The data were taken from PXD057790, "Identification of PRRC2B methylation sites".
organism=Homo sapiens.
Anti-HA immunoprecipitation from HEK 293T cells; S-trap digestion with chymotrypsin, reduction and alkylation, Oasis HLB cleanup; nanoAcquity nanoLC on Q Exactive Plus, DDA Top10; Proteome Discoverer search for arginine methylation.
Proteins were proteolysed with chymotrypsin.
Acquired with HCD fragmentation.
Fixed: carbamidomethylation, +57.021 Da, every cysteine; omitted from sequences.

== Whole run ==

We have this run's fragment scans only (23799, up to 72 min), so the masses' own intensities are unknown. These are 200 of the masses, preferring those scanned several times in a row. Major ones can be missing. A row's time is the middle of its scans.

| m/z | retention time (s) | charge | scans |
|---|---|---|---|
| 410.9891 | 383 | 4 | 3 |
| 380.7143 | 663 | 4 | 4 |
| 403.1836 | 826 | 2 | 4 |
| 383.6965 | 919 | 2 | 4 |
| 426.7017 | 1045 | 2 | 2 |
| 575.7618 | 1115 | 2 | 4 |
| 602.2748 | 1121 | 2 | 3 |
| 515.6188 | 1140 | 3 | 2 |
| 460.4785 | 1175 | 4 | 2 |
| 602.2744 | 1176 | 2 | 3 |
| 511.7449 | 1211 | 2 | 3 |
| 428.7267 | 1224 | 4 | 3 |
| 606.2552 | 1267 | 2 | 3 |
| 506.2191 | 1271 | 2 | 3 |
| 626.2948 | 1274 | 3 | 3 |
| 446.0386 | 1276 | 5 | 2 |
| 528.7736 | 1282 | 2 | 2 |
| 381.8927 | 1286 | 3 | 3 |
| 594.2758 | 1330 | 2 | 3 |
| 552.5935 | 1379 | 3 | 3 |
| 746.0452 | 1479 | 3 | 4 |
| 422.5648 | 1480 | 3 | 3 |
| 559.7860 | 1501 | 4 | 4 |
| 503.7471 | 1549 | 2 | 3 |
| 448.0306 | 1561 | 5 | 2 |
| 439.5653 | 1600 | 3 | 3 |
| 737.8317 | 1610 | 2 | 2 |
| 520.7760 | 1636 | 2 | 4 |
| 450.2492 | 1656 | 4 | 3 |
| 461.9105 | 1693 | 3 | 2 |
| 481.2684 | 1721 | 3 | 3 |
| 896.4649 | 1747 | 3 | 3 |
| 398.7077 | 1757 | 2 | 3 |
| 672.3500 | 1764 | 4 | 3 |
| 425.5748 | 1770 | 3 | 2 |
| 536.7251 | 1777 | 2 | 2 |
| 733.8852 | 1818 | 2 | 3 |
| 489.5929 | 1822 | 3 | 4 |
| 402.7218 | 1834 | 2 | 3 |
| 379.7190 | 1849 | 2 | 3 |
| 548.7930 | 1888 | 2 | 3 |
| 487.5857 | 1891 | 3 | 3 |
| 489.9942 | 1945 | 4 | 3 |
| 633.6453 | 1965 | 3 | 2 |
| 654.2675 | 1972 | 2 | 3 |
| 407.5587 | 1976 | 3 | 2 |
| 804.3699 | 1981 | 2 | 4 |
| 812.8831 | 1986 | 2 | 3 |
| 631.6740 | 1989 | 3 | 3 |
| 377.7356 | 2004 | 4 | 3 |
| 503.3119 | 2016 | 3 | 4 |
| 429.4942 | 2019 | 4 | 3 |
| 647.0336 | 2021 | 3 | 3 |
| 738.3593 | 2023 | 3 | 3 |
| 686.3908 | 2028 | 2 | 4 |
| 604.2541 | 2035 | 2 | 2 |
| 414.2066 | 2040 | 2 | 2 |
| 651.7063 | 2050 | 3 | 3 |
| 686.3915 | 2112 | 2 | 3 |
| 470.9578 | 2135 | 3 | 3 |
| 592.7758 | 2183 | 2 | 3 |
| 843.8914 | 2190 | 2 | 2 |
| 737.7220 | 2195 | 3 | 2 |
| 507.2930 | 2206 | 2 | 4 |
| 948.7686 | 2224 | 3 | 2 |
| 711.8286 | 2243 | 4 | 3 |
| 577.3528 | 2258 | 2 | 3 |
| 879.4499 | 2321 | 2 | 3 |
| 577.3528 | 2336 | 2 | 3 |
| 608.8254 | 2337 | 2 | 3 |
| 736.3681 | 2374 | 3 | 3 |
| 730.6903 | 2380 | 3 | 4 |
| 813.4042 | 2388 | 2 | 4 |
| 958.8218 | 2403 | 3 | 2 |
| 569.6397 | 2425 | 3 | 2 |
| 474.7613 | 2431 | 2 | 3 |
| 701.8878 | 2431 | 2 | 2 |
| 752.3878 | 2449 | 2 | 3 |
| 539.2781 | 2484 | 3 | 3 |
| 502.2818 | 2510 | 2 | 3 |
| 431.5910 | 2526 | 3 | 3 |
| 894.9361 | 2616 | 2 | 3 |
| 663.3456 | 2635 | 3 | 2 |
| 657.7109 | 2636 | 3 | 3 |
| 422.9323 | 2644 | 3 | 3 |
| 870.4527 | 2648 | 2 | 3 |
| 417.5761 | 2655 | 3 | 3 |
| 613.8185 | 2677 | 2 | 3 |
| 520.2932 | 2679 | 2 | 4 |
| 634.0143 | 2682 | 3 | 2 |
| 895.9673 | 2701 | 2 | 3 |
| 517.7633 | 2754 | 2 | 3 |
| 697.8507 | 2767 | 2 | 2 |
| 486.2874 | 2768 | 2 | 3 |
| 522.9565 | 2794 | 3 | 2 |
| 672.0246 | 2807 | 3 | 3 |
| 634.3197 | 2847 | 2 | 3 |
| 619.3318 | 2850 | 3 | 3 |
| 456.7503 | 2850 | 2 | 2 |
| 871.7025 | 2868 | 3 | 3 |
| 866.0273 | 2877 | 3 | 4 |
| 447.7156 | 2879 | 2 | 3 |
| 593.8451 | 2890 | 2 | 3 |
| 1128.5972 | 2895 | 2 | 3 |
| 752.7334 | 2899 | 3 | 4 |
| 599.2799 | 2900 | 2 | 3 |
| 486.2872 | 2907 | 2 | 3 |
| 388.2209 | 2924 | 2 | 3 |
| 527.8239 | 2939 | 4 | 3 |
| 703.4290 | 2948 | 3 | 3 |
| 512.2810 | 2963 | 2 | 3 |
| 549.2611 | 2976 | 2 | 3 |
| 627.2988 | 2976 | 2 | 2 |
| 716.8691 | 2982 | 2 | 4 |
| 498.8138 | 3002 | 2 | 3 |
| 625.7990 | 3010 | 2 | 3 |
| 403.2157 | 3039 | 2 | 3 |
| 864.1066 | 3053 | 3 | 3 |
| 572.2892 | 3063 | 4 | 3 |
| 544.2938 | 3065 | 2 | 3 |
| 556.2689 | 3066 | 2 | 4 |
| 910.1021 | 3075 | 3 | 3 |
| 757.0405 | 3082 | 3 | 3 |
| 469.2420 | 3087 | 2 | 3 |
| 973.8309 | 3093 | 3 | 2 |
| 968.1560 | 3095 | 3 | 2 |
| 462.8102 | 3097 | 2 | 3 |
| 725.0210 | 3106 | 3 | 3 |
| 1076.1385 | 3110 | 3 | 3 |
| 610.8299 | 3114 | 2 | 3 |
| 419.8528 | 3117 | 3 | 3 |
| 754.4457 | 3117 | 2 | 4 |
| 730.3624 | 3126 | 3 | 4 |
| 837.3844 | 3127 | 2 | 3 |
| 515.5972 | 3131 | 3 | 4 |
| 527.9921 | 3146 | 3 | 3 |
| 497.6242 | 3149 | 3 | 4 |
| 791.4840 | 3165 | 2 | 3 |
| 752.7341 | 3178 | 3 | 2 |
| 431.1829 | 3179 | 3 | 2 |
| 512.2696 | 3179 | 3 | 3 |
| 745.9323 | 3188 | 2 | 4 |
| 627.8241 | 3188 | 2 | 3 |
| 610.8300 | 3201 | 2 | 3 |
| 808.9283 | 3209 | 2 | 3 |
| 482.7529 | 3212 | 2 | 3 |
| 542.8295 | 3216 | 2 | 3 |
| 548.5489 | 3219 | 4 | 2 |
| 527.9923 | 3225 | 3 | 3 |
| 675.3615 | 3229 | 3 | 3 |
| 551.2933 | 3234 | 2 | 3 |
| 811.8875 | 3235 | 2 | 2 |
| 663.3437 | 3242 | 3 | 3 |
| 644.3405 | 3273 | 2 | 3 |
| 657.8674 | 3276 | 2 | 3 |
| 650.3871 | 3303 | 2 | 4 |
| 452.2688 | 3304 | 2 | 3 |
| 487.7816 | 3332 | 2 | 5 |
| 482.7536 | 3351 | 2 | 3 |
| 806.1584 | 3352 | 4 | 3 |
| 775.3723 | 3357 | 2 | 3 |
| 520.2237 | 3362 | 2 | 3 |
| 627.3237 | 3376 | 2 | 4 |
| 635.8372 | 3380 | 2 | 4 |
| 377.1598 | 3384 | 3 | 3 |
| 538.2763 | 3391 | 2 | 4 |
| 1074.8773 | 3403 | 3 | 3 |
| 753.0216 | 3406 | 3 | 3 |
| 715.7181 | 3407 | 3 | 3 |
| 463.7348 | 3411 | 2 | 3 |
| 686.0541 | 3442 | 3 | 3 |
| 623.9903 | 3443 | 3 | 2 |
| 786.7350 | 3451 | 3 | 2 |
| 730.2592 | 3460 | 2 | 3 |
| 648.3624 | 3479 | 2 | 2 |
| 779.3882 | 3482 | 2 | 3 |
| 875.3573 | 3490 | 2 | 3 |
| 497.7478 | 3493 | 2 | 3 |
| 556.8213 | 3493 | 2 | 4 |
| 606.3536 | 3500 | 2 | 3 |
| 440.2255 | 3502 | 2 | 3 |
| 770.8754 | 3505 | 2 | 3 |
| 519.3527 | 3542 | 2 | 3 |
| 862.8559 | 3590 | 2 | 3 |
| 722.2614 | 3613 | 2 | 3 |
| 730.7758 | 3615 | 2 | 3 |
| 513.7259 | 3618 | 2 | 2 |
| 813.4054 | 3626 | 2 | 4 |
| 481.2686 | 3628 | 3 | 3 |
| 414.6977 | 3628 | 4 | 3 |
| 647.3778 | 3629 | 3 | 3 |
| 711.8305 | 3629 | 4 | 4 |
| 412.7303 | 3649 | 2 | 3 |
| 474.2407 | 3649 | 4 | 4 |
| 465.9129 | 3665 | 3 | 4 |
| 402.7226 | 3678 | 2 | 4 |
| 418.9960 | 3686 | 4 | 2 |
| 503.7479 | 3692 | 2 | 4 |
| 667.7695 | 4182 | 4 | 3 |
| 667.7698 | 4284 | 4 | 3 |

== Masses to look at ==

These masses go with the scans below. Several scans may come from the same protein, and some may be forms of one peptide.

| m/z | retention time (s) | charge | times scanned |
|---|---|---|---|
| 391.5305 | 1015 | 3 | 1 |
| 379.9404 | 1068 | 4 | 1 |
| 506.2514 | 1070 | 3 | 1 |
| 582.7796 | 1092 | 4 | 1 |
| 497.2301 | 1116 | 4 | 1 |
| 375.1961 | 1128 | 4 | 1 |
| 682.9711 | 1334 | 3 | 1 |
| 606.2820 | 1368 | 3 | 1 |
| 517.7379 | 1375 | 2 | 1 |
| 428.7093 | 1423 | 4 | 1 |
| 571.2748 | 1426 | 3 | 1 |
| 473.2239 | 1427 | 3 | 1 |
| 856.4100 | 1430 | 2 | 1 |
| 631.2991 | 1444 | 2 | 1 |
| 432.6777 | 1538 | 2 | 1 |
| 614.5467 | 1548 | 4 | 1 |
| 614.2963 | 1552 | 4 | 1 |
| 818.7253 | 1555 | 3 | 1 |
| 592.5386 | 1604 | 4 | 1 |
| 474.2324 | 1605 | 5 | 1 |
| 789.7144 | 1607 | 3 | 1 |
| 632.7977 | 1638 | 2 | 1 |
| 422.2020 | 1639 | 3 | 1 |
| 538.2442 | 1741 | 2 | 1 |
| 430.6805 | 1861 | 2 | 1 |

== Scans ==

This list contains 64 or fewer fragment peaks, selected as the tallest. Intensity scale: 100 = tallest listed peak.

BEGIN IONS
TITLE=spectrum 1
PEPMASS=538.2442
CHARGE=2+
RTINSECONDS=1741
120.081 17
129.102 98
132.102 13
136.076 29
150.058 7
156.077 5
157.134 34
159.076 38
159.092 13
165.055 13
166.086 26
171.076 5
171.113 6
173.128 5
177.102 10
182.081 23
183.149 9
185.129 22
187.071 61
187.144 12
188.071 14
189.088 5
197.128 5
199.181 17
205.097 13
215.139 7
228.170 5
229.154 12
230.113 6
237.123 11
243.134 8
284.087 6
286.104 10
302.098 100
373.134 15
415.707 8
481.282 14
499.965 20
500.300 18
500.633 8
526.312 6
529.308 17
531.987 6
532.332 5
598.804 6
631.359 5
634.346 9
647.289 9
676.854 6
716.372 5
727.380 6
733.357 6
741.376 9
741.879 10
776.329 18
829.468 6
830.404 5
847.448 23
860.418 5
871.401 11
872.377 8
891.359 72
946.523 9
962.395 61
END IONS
Peaks accounted for:
157.134: a2
159.092: immonium W
185.129: b2
205.097: y1
647.289: y5
776.329: y6
891.359: y7
962.395: y8
Sequence: IADEDRGNW
Match probability: 99%

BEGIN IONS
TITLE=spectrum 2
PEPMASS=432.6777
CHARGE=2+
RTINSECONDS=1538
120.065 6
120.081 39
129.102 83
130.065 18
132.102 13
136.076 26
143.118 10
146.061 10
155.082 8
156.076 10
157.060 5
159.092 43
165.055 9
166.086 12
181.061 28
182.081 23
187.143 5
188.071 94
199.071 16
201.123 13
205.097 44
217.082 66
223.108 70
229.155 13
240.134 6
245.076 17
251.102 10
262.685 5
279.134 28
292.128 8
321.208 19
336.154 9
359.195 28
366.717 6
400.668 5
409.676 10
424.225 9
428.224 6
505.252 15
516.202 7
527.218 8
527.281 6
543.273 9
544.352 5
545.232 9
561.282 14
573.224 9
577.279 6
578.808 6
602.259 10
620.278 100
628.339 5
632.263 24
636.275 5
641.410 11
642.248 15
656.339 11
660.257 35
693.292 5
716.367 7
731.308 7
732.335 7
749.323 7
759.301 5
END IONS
Peaks accounted for:
159.092: immonium W
205.097: y1
217.082: a2
245.076: b2
292.128: y2
505.252: y4
516.202: b4
545.232: a5
573.224: b5
620.278: y5
632.263: a6
642.248: b6-H2O
660.257: b6
731.308: y6-H2O
749.323: y6
Sequence: DEDRGSW
Match probability: 99%

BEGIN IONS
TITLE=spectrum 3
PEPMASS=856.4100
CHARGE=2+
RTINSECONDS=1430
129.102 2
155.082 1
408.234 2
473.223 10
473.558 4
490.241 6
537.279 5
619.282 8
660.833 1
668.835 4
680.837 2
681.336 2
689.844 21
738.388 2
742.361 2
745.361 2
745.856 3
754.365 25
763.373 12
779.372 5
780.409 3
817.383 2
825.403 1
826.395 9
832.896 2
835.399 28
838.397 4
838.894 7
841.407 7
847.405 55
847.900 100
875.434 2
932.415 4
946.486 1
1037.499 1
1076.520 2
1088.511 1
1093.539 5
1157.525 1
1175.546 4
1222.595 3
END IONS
Peaks accounted for:
155.082: b2
408.234: b4
490.241: y3
537.279: b5
619.282: y4
680.837: b12-H2O^2
681.336: b12-NH3^2
689.844: b12^2
745.361: b13-H2O^2
745.856: b13-NH3^2
754.365: b13^2
779.372: y12^2
780.409: b7
847.405: p-H2O^2
847.900: p-NH3^2
932.415: y7
946.486: b9-H2O
1076.520: b10-NH3
1088.511: y8
1093.539: b10
1157.525: y9-H2O
1175.546: y9
1222.595: b11
Sequence: GPPRESRPSEEREW
Match probability: 99%

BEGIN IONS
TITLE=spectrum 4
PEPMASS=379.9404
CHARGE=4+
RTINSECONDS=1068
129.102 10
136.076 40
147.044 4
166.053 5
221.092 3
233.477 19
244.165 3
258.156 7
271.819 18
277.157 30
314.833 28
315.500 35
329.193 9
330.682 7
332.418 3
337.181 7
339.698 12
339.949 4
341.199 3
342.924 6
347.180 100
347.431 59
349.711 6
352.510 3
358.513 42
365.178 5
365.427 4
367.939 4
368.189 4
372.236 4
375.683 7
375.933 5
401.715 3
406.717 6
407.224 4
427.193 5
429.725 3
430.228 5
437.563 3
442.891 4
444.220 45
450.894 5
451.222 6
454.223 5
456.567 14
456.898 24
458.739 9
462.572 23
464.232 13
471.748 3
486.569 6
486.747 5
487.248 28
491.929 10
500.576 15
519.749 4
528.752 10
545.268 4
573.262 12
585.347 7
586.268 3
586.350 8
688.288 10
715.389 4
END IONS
Peaks accounted for:
258.156: b2
277.157: y7^3
315.500: y8^3
329.193: b3
337.181: y6^2
358.513: y9^3
375.683: p-NH3^4
375.933: p-NH3^4 13C
406.717: y7-NH3^2
427.193: b4-NH3
437.563: b11^3
444.220: b4
456.567: b12^3
464.232: y8-NH3^2
528.752: y9-NH3^2
545.268: a5
573.262: b5
586.268: y10-NH3^2
688.288: b6
Sequence: RTADEDRGPRRGM
Match probability: 99%

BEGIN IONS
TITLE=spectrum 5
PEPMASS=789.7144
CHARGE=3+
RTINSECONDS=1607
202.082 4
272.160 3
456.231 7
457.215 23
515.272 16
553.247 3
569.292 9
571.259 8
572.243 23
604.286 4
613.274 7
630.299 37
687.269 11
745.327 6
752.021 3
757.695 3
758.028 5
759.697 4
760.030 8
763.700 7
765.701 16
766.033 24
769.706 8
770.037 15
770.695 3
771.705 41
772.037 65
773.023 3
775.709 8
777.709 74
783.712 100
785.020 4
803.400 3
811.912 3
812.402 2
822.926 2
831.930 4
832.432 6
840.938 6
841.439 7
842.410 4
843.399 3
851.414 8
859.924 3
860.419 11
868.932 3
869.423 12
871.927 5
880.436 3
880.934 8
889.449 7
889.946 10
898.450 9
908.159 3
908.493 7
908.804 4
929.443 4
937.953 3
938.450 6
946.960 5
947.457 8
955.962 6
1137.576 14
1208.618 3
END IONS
Peaks accounted for:
457.215: b4
515.272: y4
571.259: y10-NH3^2
572.243: b5
613.274: y5-NH3
630.299: y5
687.269: b6
745.327: y6
783.712: p-H2O^3
803.400: b14-NH3^2
811.912: b14^2
831.930: y14-H2O^2
832.432: y14-NH3^2
840.938: y14^2
841.439: y14^2 13C
860.419: b15-H2O^2
869.423: b15^2
889.449: y15-H2O^2
889.946: y15-NH3^2
898.450: y15^2
938.450: b8-H2O
946.960: y16-H2O^2
947.457: y16-NH3^2
955.962: y16^2
Sequence: RNADDDRIPRRGAEDDRGPW
Match probability: 90%

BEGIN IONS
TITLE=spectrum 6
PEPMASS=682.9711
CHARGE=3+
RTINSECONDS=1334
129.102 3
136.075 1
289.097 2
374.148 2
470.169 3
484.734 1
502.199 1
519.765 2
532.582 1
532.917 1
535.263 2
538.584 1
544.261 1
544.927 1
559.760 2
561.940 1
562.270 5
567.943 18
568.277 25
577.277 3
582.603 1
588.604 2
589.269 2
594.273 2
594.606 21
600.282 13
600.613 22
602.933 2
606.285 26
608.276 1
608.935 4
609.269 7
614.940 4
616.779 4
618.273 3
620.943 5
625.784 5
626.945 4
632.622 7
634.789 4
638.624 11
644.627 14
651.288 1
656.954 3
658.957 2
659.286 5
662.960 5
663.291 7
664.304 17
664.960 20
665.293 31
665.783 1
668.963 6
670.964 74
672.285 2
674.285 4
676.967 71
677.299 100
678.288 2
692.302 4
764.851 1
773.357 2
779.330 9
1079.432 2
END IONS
Peaks accounted for:
484.734: b8^2
535.263: y4
567.943: y15^3
568.277: b11-H2O^2
577.277: b11^2
606.285: y16^3
609.269: y11-H2O^2
618.273: y11^2
625.784: b12-H2O^2
634.789: b12^2
644.627: y17^3
664.304: y5
676.967: p-H2O^3
677.299: p-NH3^3
692.302: b13^2
764.851: y14-NH3^2
773.357: y14^2
779.330: y6
1079.432: y10
Sequence: DDDRGPRRGGADDERSSW
Match probability: 90%

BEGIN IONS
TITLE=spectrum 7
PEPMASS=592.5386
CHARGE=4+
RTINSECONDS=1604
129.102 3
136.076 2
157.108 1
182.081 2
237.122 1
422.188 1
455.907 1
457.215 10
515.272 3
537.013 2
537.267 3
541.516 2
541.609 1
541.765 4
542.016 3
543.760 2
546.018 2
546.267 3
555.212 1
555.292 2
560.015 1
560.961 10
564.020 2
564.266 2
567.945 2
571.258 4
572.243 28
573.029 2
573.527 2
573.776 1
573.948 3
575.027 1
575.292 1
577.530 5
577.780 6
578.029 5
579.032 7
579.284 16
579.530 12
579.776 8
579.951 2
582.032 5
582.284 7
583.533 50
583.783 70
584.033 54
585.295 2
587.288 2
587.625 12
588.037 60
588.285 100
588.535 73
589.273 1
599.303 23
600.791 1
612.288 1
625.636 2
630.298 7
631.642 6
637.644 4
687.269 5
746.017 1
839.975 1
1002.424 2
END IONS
The same neutral mass as scan 5, at another charge and at about the same time. Shared peaks include that scan's b4, b5, b6, y4 and y5.
Peaks accounted for:
422.188: b7^2
455.907: b11^3
457.215: b4
515.272: y4
541.609: b14^3
555.212: b5-NH3
560.961: y14^3
571.258: y10-NH3^2
572.243: b5
579.951: b15^3
588.037: p-H2O^4
588.285: p-NH3^4
588.535: p-NH3^4 13C
599.303: y15^3
612.288: y5-H2O
630.298: y5
637.644: y16^3
687.269: b6
1002.424: y9
Sequence: RNADDDRIPRRGAEDDRGPW
Match probability: 90%

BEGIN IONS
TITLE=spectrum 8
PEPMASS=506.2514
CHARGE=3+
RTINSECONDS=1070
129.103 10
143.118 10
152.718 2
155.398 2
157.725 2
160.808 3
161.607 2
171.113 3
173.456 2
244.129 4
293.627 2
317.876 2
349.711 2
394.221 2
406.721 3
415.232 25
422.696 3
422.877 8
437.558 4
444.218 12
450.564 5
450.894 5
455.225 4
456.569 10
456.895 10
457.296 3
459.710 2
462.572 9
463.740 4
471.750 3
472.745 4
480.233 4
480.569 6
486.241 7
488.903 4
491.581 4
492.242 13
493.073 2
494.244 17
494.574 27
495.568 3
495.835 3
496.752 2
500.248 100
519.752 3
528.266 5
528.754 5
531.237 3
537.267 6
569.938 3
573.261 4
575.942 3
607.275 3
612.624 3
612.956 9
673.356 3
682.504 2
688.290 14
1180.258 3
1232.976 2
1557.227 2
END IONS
The same neutral mass as scan 4, in a different charge state and at about the same time. Shared peaks include scan 4's b4, b5 and b6.
Peaks accounted for:
406.721: y7-NH3^2
415.232: y7^2
422.696: b7^2
444.218: b4
463.740: y8-H2O^2
472.745: y8^2
500.248: p-H2O^3
528.266: y9-H2O^2
528.754: y9-NH3^2
537.267: y9^2
573.261: b5
673.356: y6
688.290: b6
Sequence: RTADEDRGPRRGM
Match probability: 90%

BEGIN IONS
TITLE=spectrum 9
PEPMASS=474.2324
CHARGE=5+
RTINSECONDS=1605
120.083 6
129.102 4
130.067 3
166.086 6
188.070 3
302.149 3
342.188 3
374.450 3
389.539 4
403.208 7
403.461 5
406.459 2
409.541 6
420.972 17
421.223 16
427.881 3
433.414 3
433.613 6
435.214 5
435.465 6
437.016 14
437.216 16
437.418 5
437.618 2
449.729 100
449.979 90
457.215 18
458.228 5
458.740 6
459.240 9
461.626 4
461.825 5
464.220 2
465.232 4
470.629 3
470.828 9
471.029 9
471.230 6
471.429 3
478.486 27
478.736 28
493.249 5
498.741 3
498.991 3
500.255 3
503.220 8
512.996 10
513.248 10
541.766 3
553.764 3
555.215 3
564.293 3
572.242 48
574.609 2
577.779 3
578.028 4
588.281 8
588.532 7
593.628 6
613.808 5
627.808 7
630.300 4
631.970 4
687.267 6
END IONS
The same neutral mass as scan 7, in a different charge state and at about the same time. The peaks in common include that scan's b4, b5, b6 and y5.
Peaks accounted for:
302.149: y2
342.188: b3
457.215: b4
470.629: p-H2O^5
470.828: p-NH3^5
471.029: p-NH3^5 13C
471.230: y12^3
555.215: b5-NH3
572.242: b5
630.300: y5
687.267: b6
Sequence: RNADDDRIPRRGAEDDRGPW
Match probability: 90%

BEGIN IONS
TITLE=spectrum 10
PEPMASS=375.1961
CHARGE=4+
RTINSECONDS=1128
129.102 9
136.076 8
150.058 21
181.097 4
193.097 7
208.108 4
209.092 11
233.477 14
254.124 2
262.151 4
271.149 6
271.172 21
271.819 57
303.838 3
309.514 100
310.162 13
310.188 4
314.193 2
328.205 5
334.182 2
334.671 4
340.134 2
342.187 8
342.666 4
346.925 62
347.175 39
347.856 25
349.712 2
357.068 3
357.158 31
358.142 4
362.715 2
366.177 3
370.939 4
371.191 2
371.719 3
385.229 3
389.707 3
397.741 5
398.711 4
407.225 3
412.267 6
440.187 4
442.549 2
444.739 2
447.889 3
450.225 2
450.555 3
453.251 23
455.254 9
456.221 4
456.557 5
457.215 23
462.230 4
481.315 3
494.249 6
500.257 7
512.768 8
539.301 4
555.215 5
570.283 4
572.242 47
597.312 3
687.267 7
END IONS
Peaks accounted for:
254.124: b2-NH3
271.149: b2
271.172: y7^3
309.514: y8^3
314.193: a3
328.205: y6^2
342.187: b3
347.856: y9^3
370.939: p-NH3^4
371.191: p-NH3^4 13C
397.741: y7-NH3^2
440.187: b4-NH3
447.889: y12^3
455.254: y8-NH3^2
456.221: b12^3
456.557: b12^3 13C
457.215: b4
512.768: y9-NH3^2
555.215: b5-NH3
570.283: y10-NH3^2
572.242: b5
687.267: b6
Sequence: RNADDDRGPRRGL
Match probability: 99%

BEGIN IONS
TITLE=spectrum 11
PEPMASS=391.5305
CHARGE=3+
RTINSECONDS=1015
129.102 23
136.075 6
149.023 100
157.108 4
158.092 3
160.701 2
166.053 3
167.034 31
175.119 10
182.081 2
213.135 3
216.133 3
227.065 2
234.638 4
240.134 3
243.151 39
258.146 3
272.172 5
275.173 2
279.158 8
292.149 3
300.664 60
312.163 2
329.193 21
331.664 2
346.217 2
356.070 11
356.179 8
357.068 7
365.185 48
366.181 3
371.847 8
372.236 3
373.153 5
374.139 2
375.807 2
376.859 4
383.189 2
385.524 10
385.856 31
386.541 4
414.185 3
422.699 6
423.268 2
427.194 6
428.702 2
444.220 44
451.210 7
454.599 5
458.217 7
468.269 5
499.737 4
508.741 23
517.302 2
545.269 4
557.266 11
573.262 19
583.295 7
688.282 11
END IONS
Against scan 8, this peptide measures about 344.16 Da lighter. Recurring here: that scan's b4, b5 and b7^2. Moved by the same mass, divided by the ion's charge: that scan's y7^2 to 243.151 (y4^2 here), y8^2 to 300.664 (y5^2 here), y9^2 to 365.185 (y6^2 here).
Peaks accounted for:
157.108: y1-H2O
158.092: y1-NH3
175.119: y1
234.638: y4-NH3^2
243.151: y4^2
272.172: y2
292.149: y5-NH3^2
300.664: y5^2
312.163: b3-NH3
329.193: b3
356.179: y6-H2O^2
365.185: y6^2
385.524: p-H2O^3
385.856: p-NH3^3
414.185: b7-NH3^2
422.699: b7^2
427.194: b4-NH3
444.220: b4
451.210: b8^2
458.217: y8^2
468.269: y4-NH3
499.737: b9^2
508.741: y9^2
545.269: a5
573.262: b5
583.295: y5-NH3
Sequence: RTADEDRGPR
Match probability: 99%

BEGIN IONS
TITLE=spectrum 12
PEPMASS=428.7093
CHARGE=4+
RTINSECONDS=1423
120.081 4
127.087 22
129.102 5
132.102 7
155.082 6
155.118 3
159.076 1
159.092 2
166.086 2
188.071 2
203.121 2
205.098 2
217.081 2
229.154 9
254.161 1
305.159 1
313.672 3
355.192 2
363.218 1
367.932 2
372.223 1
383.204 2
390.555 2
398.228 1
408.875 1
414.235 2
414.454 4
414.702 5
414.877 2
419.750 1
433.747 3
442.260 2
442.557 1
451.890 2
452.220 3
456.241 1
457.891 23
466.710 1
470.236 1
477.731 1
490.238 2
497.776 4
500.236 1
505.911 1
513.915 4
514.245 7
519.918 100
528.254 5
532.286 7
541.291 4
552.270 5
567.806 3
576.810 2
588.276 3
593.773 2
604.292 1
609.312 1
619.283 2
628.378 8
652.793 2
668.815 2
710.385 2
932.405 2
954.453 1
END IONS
The same neutral mass as scan 3, at another charge and at about the same time. Recurring here: scan 3's b2, y3, y4 and y7.
Peaks accounted for:
127.087: a2
155.082: b2
159.092: immonium W
205.098: y1
217.081: ES internal
254.161: PR internal
383.204: PRE internal
414.454: y13^4
414.702: y13^4 13C
466.710: y7^2
470.236: PRES internal
490.238: y3
519.918: y12^3
552.270: y13^3
588.276: y9^2
619.283: y4
652.793: y10^2
932.405: y7
Sequence: GPPRESRPSEEREW
Match probability: 99%

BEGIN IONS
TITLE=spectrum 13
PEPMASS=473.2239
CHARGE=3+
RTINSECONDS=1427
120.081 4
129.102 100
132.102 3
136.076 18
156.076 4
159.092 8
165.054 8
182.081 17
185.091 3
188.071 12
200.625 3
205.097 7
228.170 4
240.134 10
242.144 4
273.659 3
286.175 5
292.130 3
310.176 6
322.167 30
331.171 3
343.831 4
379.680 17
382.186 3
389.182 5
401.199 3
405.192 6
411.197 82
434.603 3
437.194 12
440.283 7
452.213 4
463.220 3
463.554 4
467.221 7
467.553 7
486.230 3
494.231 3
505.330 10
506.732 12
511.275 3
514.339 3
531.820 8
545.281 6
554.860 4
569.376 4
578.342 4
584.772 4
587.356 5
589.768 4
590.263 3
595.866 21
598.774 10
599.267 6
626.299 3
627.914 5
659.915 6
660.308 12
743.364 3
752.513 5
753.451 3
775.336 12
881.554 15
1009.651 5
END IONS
Peaks accounted for:
159.092: immonium W
200.625: b3^2
205.097: y1
292.130: y2
322.167: b6^2
379.680: b7^2
389.182: y3
437.194: b8^2
467.221: p-H2O^3
467.553: p-H2O^3 13C
506.732: b9-NH3^2
511.275: b5-NH3
545.281: y4
598.774: b11-NH3^2
626.299: b6-NH3
660.308: y5
775.336: y6
Sequence: SRRGADDDRPSW
Match probability: 99%

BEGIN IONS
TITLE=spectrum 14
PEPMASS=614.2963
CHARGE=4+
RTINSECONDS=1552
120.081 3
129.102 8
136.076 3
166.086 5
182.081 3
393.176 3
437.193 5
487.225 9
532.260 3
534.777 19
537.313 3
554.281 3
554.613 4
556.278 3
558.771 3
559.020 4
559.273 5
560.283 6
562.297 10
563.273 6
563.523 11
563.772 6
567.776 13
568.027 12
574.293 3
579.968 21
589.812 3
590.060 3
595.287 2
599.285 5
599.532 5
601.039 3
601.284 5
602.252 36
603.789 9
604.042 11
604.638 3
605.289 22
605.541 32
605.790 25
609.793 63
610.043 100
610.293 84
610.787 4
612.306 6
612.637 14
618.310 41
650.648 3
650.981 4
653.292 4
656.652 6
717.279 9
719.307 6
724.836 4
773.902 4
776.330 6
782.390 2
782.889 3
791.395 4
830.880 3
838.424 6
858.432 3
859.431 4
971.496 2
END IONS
Peaks accounted for:
437.193: b7^2
487.225: b4
532.260: y4
560.283: b14^3
579.968: y14^3
602.252: b5
603.789: b10-NH3^2
609.793: p-H2O^4
610.043: p-NH3^4
610.293: p-NH3^4 13C
618.310: y15^3
656.652: y16^3
717.279: b6
776.330: y6
782.390: y13-H2O^2
782.889: y13-NH3^2
791.395: y13^2
Sequence: RNTDDDRPPRRIADEDRGNW
Match probability: 90%

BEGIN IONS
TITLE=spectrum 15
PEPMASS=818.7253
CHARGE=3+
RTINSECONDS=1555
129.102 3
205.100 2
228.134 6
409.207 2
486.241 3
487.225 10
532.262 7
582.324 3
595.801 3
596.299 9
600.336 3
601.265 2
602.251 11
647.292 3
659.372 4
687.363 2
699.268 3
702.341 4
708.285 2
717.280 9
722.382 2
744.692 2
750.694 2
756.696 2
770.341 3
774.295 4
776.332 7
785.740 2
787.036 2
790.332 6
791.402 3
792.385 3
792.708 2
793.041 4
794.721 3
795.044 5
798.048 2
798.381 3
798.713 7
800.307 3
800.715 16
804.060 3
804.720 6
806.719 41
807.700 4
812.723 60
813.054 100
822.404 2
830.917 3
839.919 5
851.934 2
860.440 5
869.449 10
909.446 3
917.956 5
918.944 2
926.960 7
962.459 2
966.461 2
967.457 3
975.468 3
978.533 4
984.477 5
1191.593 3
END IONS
Same neutral mass as scan 14, in a different charge state and at about the same time. Recurring here: that scan's b4, b5, b6, y4, y6 and y13^2.
Peaks accounted for:
205.100: y1
487.225: b4
532.262: y4
602.251: b5
647.292: y5
699.268: b6-H2O
717.280: b6
776.332: y6
791.402: y13^2
812.723: p-H2O^3
813.054: p-NH3^3
830.917: b14-H2O^2
839.919: b14^2
860.440: y14-H2O^2
869.449: y14^2
917.956: y15-H2O^2
926.960: y15^2
975.468: y16-H2O^2
984.477: y16^2
Sequence: RNTDDDRPPRRIADEDRGNW
Match probability: 90%

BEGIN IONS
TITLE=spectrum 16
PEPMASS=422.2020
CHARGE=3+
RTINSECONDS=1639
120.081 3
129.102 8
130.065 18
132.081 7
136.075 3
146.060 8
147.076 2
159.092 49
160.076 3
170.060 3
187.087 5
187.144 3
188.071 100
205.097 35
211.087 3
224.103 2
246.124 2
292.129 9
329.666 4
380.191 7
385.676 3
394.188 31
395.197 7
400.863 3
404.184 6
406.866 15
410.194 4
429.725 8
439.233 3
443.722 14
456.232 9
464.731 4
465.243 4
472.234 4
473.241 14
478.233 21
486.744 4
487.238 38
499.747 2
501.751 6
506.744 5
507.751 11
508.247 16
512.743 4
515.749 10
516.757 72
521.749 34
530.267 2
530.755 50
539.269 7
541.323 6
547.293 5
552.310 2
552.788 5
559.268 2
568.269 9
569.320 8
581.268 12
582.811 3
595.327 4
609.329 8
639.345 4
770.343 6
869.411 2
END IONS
Peaks accounted for:
159.092: immonium W
187.087: y1-H2O
205.097: y1
292.129: y2
329.666: b5^2
385.676: b6-NH3^2
394.188: b6^2
443.722: b7^2
478.233: y4
487.238: b8^2
521.749: b9-H2O^2
530.755: b9^2
770.343: b6-NH3
869.411: b7-NH3
Sequence: RSEREEVSSW
Match probability: 99%

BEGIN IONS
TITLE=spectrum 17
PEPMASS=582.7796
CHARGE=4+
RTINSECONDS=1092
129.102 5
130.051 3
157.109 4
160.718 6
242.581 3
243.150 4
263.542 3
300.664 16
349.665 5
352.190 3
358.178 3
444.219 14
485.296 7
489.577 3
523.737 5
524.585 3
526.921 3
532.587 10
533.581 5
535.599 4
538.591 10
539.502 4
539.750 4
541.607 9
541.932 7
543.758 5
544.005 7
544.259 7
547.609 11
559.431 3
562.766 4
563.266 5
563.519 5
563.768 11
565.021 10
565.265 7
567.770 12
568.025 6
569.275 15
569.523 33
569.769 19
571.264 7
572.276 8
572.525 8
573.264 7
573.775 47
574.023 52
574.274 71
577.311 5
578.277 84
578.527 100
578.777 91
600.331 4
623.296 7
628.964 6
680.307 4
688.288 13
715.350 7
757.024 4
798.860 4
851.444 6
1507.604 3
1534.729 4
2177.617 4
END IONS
Relative to scan 4, this peptide measures about 811.36 Da heavier. The peaks in common include scan 4's b4, b5 and b6. Moved by the same mass, divided by the ion's charge: scan 4's y7^3 to 547.609 (y14^3 here), y9^3 to 628.964 (y16^3 here).
Peaks accounted for:
157.109: y1-H2O
243.150: y4^2
300.664: y5^2
349.665: y6-NH3^2
358.178: y6^2
444.219: b4
485.296: y4
538.591: b14^3
543.758: y19^4
544.005: y19^4 13C
544.259: y19^4 13C2
547.609: y14^3
569.275: b10-NH3^2
573.264: b5
578.277: p-H2O^4
578.527: p-NH3^4
578.777: y10-H2O^2
600.331: y5
628.964: y16^3
688.288: b6
715.350: y6
798.860: b14-NH3^2
Sequence: RTADEDRGPRRGMDDDRGPR
Match probability: 90%

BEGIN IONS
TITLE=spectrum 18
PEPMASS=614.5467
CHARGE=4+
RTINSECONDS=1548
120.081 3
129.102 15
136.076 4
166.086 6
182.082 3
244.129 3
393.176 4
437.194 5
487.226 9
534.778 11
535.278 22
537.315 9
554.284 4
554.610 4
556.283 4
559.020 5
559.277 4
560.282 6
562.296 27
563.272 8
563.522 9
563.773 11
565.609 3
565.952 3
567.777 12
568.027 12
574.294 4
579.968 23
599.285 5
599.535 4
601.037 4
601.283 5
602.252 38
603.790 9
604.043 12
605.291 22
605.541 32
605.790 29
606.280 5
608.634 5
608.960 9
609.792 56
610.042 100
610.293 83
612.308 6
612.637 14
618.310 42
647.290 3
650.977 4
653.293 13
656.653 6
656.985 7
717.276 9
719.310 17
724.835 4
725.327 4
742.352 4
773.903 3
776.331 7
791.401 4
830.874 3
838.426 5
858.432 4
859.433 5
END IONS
Peaks accounted for:
437.194: b7^2
487.226: b4
560.282: b14^3
579.968: y14^3
602.252: b5
603.790: b10-NH3^2
609.792: p-H2O^4
610.042: p-NH3^4
610.293: p-NH3^4 13C
618.310: y15^3
647.290: y5
656.653: y16^3
656.985: y16^3 13C
717.276: b6
776.331: y6
791.401: y13^2
Sequence: RNTDDDRPPRRIADEDRGNW picked at isotope +1
Match probability: 90%

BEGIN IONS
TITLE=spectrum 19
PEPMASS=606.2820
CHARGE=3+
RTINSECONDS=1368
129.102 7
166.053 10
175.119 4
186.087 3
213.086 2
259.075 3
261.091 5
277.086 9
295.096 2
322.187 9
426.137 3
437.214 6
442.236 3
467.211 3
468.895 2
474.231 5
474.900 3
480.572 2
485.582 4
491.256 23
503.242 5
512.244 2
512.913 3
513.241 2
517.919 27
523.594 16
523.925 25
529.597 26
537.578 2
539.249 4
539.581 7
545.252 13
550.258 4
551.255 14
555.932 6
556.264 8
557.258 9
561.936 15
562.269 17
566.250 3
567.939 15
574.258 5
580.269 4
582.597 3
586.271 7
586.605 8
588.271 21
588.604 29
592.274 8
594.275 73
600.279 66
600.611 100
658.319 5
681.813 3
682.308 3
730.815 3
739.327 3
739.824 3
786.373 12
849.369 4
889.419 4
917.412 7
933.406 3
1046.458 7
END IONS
Peaks accounted for:
322.187: y2
437.214: y3
491.256: y12^3
503.242: y8^2
513.241: b9^2
529.597: y13^3
566.250: y4
567.939: y14^3
600.279: p-H2O^3
600.611: p-NH3^3
658.319: y11^2
681.813: b12-H2O^2
682.308: b12-NH3^2
739.327: b13-H2O^2
739.824: b13-NH3^2
849.369: y7
Sequence: DDDRGPRRGPEEDRF
Match probability: 95%

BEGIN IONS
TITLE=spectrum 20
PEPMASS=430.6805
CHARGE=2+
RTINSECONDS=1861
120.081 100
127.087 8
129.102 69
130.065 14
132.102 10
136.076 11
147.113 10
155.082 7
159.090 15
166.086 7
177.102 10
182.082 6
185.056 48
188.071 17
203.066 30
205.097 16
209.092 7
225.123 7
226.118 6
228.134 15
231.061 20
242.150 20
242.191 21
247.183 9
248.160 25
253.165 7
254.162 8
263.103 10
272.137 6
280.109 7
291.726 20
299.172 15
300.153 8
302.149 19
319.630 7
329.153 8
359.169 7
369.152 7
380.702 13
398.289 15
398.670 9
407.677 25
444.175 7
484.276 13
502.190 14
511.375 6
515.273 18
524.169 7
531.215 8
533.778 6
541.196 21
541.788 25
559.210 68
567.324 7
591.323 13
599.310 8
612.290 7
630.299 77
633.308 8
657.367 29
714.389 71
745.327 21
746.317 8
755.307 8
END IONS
Peaks accounted for:
159.090: immonium W
203.066: a2
205.097: y1
231.061: b2
280.109: b5^2
302.149: y2
319.630: b6-H2O^2
359.169: y3
502.190: b4
515.273: y4
531.215: a5
541.196: b5-H2O
559.210: b5
612.290: y5-H2O
630.299: y5
745.327: y6
Sequence: DDDRGPW
Match probability: 99%

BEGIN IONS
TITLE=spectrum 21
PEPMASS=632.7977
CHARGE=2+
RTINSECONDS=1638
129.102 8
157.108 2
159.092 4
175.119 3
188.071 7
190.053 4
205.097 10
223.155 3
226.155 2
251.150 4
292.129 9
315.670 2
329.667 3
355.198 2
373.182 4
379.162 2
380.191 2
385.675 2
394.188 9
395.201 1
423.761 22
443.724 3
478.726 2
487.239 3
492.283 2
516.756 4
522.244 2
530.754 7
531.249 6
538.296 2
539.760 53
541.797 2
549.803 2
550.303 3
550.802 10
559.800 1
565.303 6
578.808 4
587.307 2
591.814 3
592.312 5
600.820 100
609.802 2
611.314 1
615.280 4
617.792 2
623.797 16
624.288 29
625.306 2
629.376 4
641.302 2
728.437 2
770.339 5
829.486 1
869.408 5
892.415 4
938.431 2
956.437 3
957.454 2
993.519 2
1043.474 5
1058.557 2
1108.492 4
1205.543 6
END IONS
The same neutral mass as scan 16, at another charge and at about the same time. Recurring here: that scan's b5^2, b6^2, b7^2, b8^2, b9^2, y1 and y2.
Peaks accounted for:
159.092: immonium W
205.097: y1
292.129: y2
329.667: b5^2
373.182: b3
379.162: y3
385.675: b6-NH3^2
394.188: b6^2
443.724: b7^2
478.726: b8-NH3^2
487.239: b8^2
522.244: b9-NH3^2
530.754: b9^2
623.797: p-H2O^2
624.288: p-NH3^2
641.302: b5-NH3
770.339: b6-NH3
869.408: b7-NH3
892.415: y7
956.437: b8-NH3
1043.474: b9-NH3
1108.492: y9
Sequence: RSEREEVSSW
Match probability: 99%

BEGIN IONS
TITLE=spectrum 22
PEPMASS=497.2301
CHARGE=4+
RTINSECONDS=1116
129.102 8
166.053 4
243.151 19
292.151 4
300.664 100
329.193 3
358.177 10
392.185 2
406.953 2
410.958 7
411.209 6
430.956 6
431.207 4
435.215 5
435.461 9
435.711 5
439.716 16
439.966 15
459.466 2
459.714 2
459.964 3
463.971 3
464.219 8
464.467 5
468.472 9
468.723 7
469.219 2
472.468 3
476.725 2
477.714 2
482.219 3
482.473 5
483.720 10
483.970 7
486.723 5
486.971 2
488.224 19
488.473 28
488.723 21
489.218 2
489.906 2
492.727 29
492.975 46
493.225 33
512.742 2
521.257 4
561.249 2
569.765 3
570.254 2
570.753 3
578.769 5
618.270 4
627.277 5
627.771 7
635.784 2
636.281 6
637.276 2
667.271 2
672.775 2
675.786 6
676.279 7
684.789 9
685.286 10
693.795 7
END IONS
Peaks accounted for:
243.151: y4^2
292.151: y5-NH3^2
300.664: y5^2
329.193: y3
358.177: y6^2
392.185: y10^3
410.958: y14^4
411.209: y14^4 13C
439.716: y15^4
439.966: y15^4 13C
468.472: y16^4
468.723: y16^4 13C
492.727: p-H2O^4
492.975: p-NH3^4
493.225: p-NH3^4 13C
569.765: b10-H2O^2
570.254: b10-NH3^2
570.753: b10-NH3^2 13C
578.769: b10^2
627.277: b11-H2O^2
627.771: b11-NH3^2
636.281: b11^2
684.789: b12-H2O^2
685.286: b12-NH3^2
693.795: b12^2
Sequence: DDDRGPRRGMDDDRGPR
Match probability: 90%

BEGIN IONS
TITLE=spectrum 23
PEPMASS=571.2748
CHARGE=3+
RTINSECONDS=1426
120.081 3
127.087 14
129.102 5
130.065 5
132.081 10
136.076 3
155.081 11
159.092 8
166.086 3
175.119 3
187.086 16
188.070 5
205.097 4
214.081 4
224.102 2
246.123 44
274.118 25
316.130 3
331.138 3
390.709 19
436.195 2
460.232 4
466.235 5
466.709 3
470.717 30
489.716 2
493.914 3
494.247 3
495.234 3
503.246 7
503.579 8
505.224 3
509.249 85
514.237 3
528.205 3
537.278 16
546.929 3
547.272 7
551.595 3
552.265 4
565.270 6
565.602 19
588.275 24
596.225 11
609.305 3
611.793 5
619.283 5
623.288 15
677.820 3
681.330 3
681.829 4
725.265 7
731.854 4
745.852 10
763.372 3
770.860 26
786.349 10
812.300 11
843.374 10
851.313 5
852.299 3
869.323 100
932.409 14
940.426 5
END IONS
The same neutral mass as scan 3, in a different charge state and at about the same time. Shared peaks include scan 3's b2, b5, y4 and y7.
Peaks accounted for:
127.087: a2
155.081: b2
159.092: immonium W
187.086: y1-H2O
205.097: y1
316.130: y2-H2O
390.709: b7^2
466.709: y7^2
537.278: b5
547.272: b10^2
552.265: y13^3
565.270: p-H2O^3
565.602: p-NH3^3
588.275: y9^2
611.793: b11^2
619.283: y4
681.330: b12-NH3^2
681.829: b12-NH3^2 13C
745.852: b13-NH3^2
770.860: y12-NH3^2
932.409: y7
Sequence: GPPRESRPSEEREW
Match probability: 90%

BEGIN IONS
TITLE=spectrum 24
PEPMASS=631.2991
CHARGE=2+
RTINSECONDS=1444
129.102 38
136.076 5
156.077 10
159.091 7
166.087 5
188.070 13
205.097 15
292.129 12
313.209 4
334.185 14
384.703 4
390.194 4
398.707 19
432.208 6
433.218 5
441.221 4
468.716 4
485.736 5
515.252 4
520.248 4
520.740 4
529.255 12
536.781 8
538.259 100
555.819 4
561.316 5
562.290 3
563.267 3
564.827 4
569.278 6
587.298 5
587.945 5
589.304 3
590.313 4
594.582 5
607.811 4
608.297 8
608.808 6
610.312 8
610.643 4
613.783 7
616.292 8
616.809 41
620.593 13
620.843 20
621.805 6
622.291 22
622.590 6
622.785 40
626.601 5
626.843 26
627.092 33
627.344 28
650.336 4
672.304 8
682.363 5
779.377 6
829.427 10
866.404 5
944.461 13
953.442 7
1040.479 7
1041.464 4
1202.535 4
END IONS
Peaks accounted for:
159.091: immonium W
205.097: y1
292.129: y2
313.209: b2
334.185: b6^2
390.194: b7-NH3^2
398.707: b7^2
433.218: b8-H2O^2
485.736: b9^2
520.248: b10-H2O^2
520.740: b10-NH3^2
529.255: b10^2
622.291: p-H2O^2
622.785: p-NH3^2
650.336: b6-NH3
779.377: b7-NH3
866.404: b8-NH3
953.442: b9-NH3
1040.479: b10-NH3
Sequence: RRGPAEESSSW
Match probability: 99%

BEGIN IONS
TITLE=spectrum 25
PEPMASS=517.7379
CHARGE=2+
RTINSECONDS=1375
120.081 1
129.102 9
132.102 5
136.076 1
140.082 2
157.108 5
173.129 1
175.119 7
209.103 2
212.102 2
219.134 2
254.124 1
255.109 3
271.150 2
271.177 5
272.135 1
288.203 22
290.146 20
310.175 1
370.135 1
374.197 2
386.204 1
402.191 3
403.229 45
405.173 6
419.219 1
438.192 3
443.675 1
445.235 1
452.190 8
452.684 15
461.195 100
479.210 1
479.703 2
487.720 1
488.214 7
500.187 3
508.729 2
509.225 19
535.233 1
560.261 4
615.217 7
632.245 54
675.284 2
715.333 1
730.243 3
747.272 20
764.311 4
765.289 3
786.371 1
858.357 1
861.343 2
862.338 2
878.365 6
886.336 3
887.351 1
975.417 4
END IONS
Peaks accounted for:
132.102: y1
254.124: b2-NH3
271.150: b2
271.177: y2-NH3
272.135: DR internal
288.203: y2
374.197: a3
386.204: y3-NH3
402.191: b3
403.229: y3
443.675: b7-NH3^2
452.190: b7^2
500.187: b4-NH3
508.729: p-H2O^2
509.225: p-NH3^2
615.217: b5-NH3
632.245: b5
730.243: b6-NH3
747.272: b6
861.343: y7-NH3
878.365: y7
Sequence: RNMDDDRL
Match probability: 99%

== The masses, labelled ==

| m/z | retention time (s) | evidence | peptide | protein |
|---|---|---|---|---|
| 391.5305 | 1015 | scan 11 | RTADEDRGPR | EIF3A |
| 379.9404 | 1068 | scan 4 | RTADEDRGPRRGM | EIF3A |
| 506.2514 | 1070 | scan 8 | RTADEDRGPRRGM | EIF3A |
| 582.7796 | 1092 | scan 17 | RTADEDRGPRRGMDDDRGPR | EIF3A |
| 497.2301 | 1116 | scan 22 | DDDRGPRRGMDDDRGPR | EIF3A |
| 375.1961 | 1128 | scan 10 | RNADDDRGPRRGL | EIF3A |
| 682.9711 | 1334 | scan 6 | DDDRGPRRGGADDERSSW | EIF3A |
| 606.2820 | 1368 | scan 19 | DDDRGPRRGPEEDRF | EIF3A |
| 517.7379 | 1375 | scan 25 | RNMDDDRL | EIF3A |
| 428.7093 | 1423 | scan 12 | GPPRESRPSEEREW | EIF3A |
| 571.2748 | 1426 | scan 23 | GPPRESRPSEEREW | EIF3A |
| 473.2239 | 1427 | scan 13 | SRRGADDDRPSW | EIF3A |
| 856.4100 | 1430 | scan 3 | GPPRESRPSEEREW | EIF3A |
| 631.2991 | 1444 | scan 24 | RRGPAEESSSW | EIF3A |
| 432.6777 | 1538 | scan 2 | DEDRGSW | EIF3A |
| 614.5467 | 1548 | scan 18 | RNTDDDRPPRRIADEDRGNW picked at isotope +1 | EIF3A |
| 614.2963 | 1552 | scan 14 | RNTDDDRPPRRIADEDRGNW | EIF3A |
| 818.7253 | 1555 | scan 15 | RNTDDDRPPRRIADEDRGNW | EIF3A |
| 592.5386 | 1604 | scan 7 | RNADDDRIPRRGAEDDRGPW | EIF3A |
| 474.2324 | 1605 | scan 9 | RNADDDRIPRRGAEDDRGPW | EIF3A |
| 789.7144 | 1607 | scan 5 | RNADDDRIPRRGAEDDRGPW | EIF3A |
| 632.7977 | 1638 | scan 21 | RSEREEVSSW | EIF3A |
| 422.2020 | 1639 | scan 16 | RSEREEVSSW | EIF3A |
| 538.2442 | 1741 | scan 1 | IADEDRGNW | EIF3A |
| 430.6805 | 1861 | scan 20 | DDDRGPW | EIF3A |

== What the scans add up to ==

- Scans 1, 2, 3, 4, 5, 6, 7, 8, 9, 10, 11, 12, 13, 14, 15, 16, 17, 18, 19, 20, 21, 22, 23, 24 and 25: 17 peptides of Eukaryotic translation initiation factor 3 subunit A (EIF3A, Q14152). These scans cover residues 963-1009, 1023-1090, 1114-1148, 1190-1203, 1249-1259 and 1301-1310 of its 1382 residues.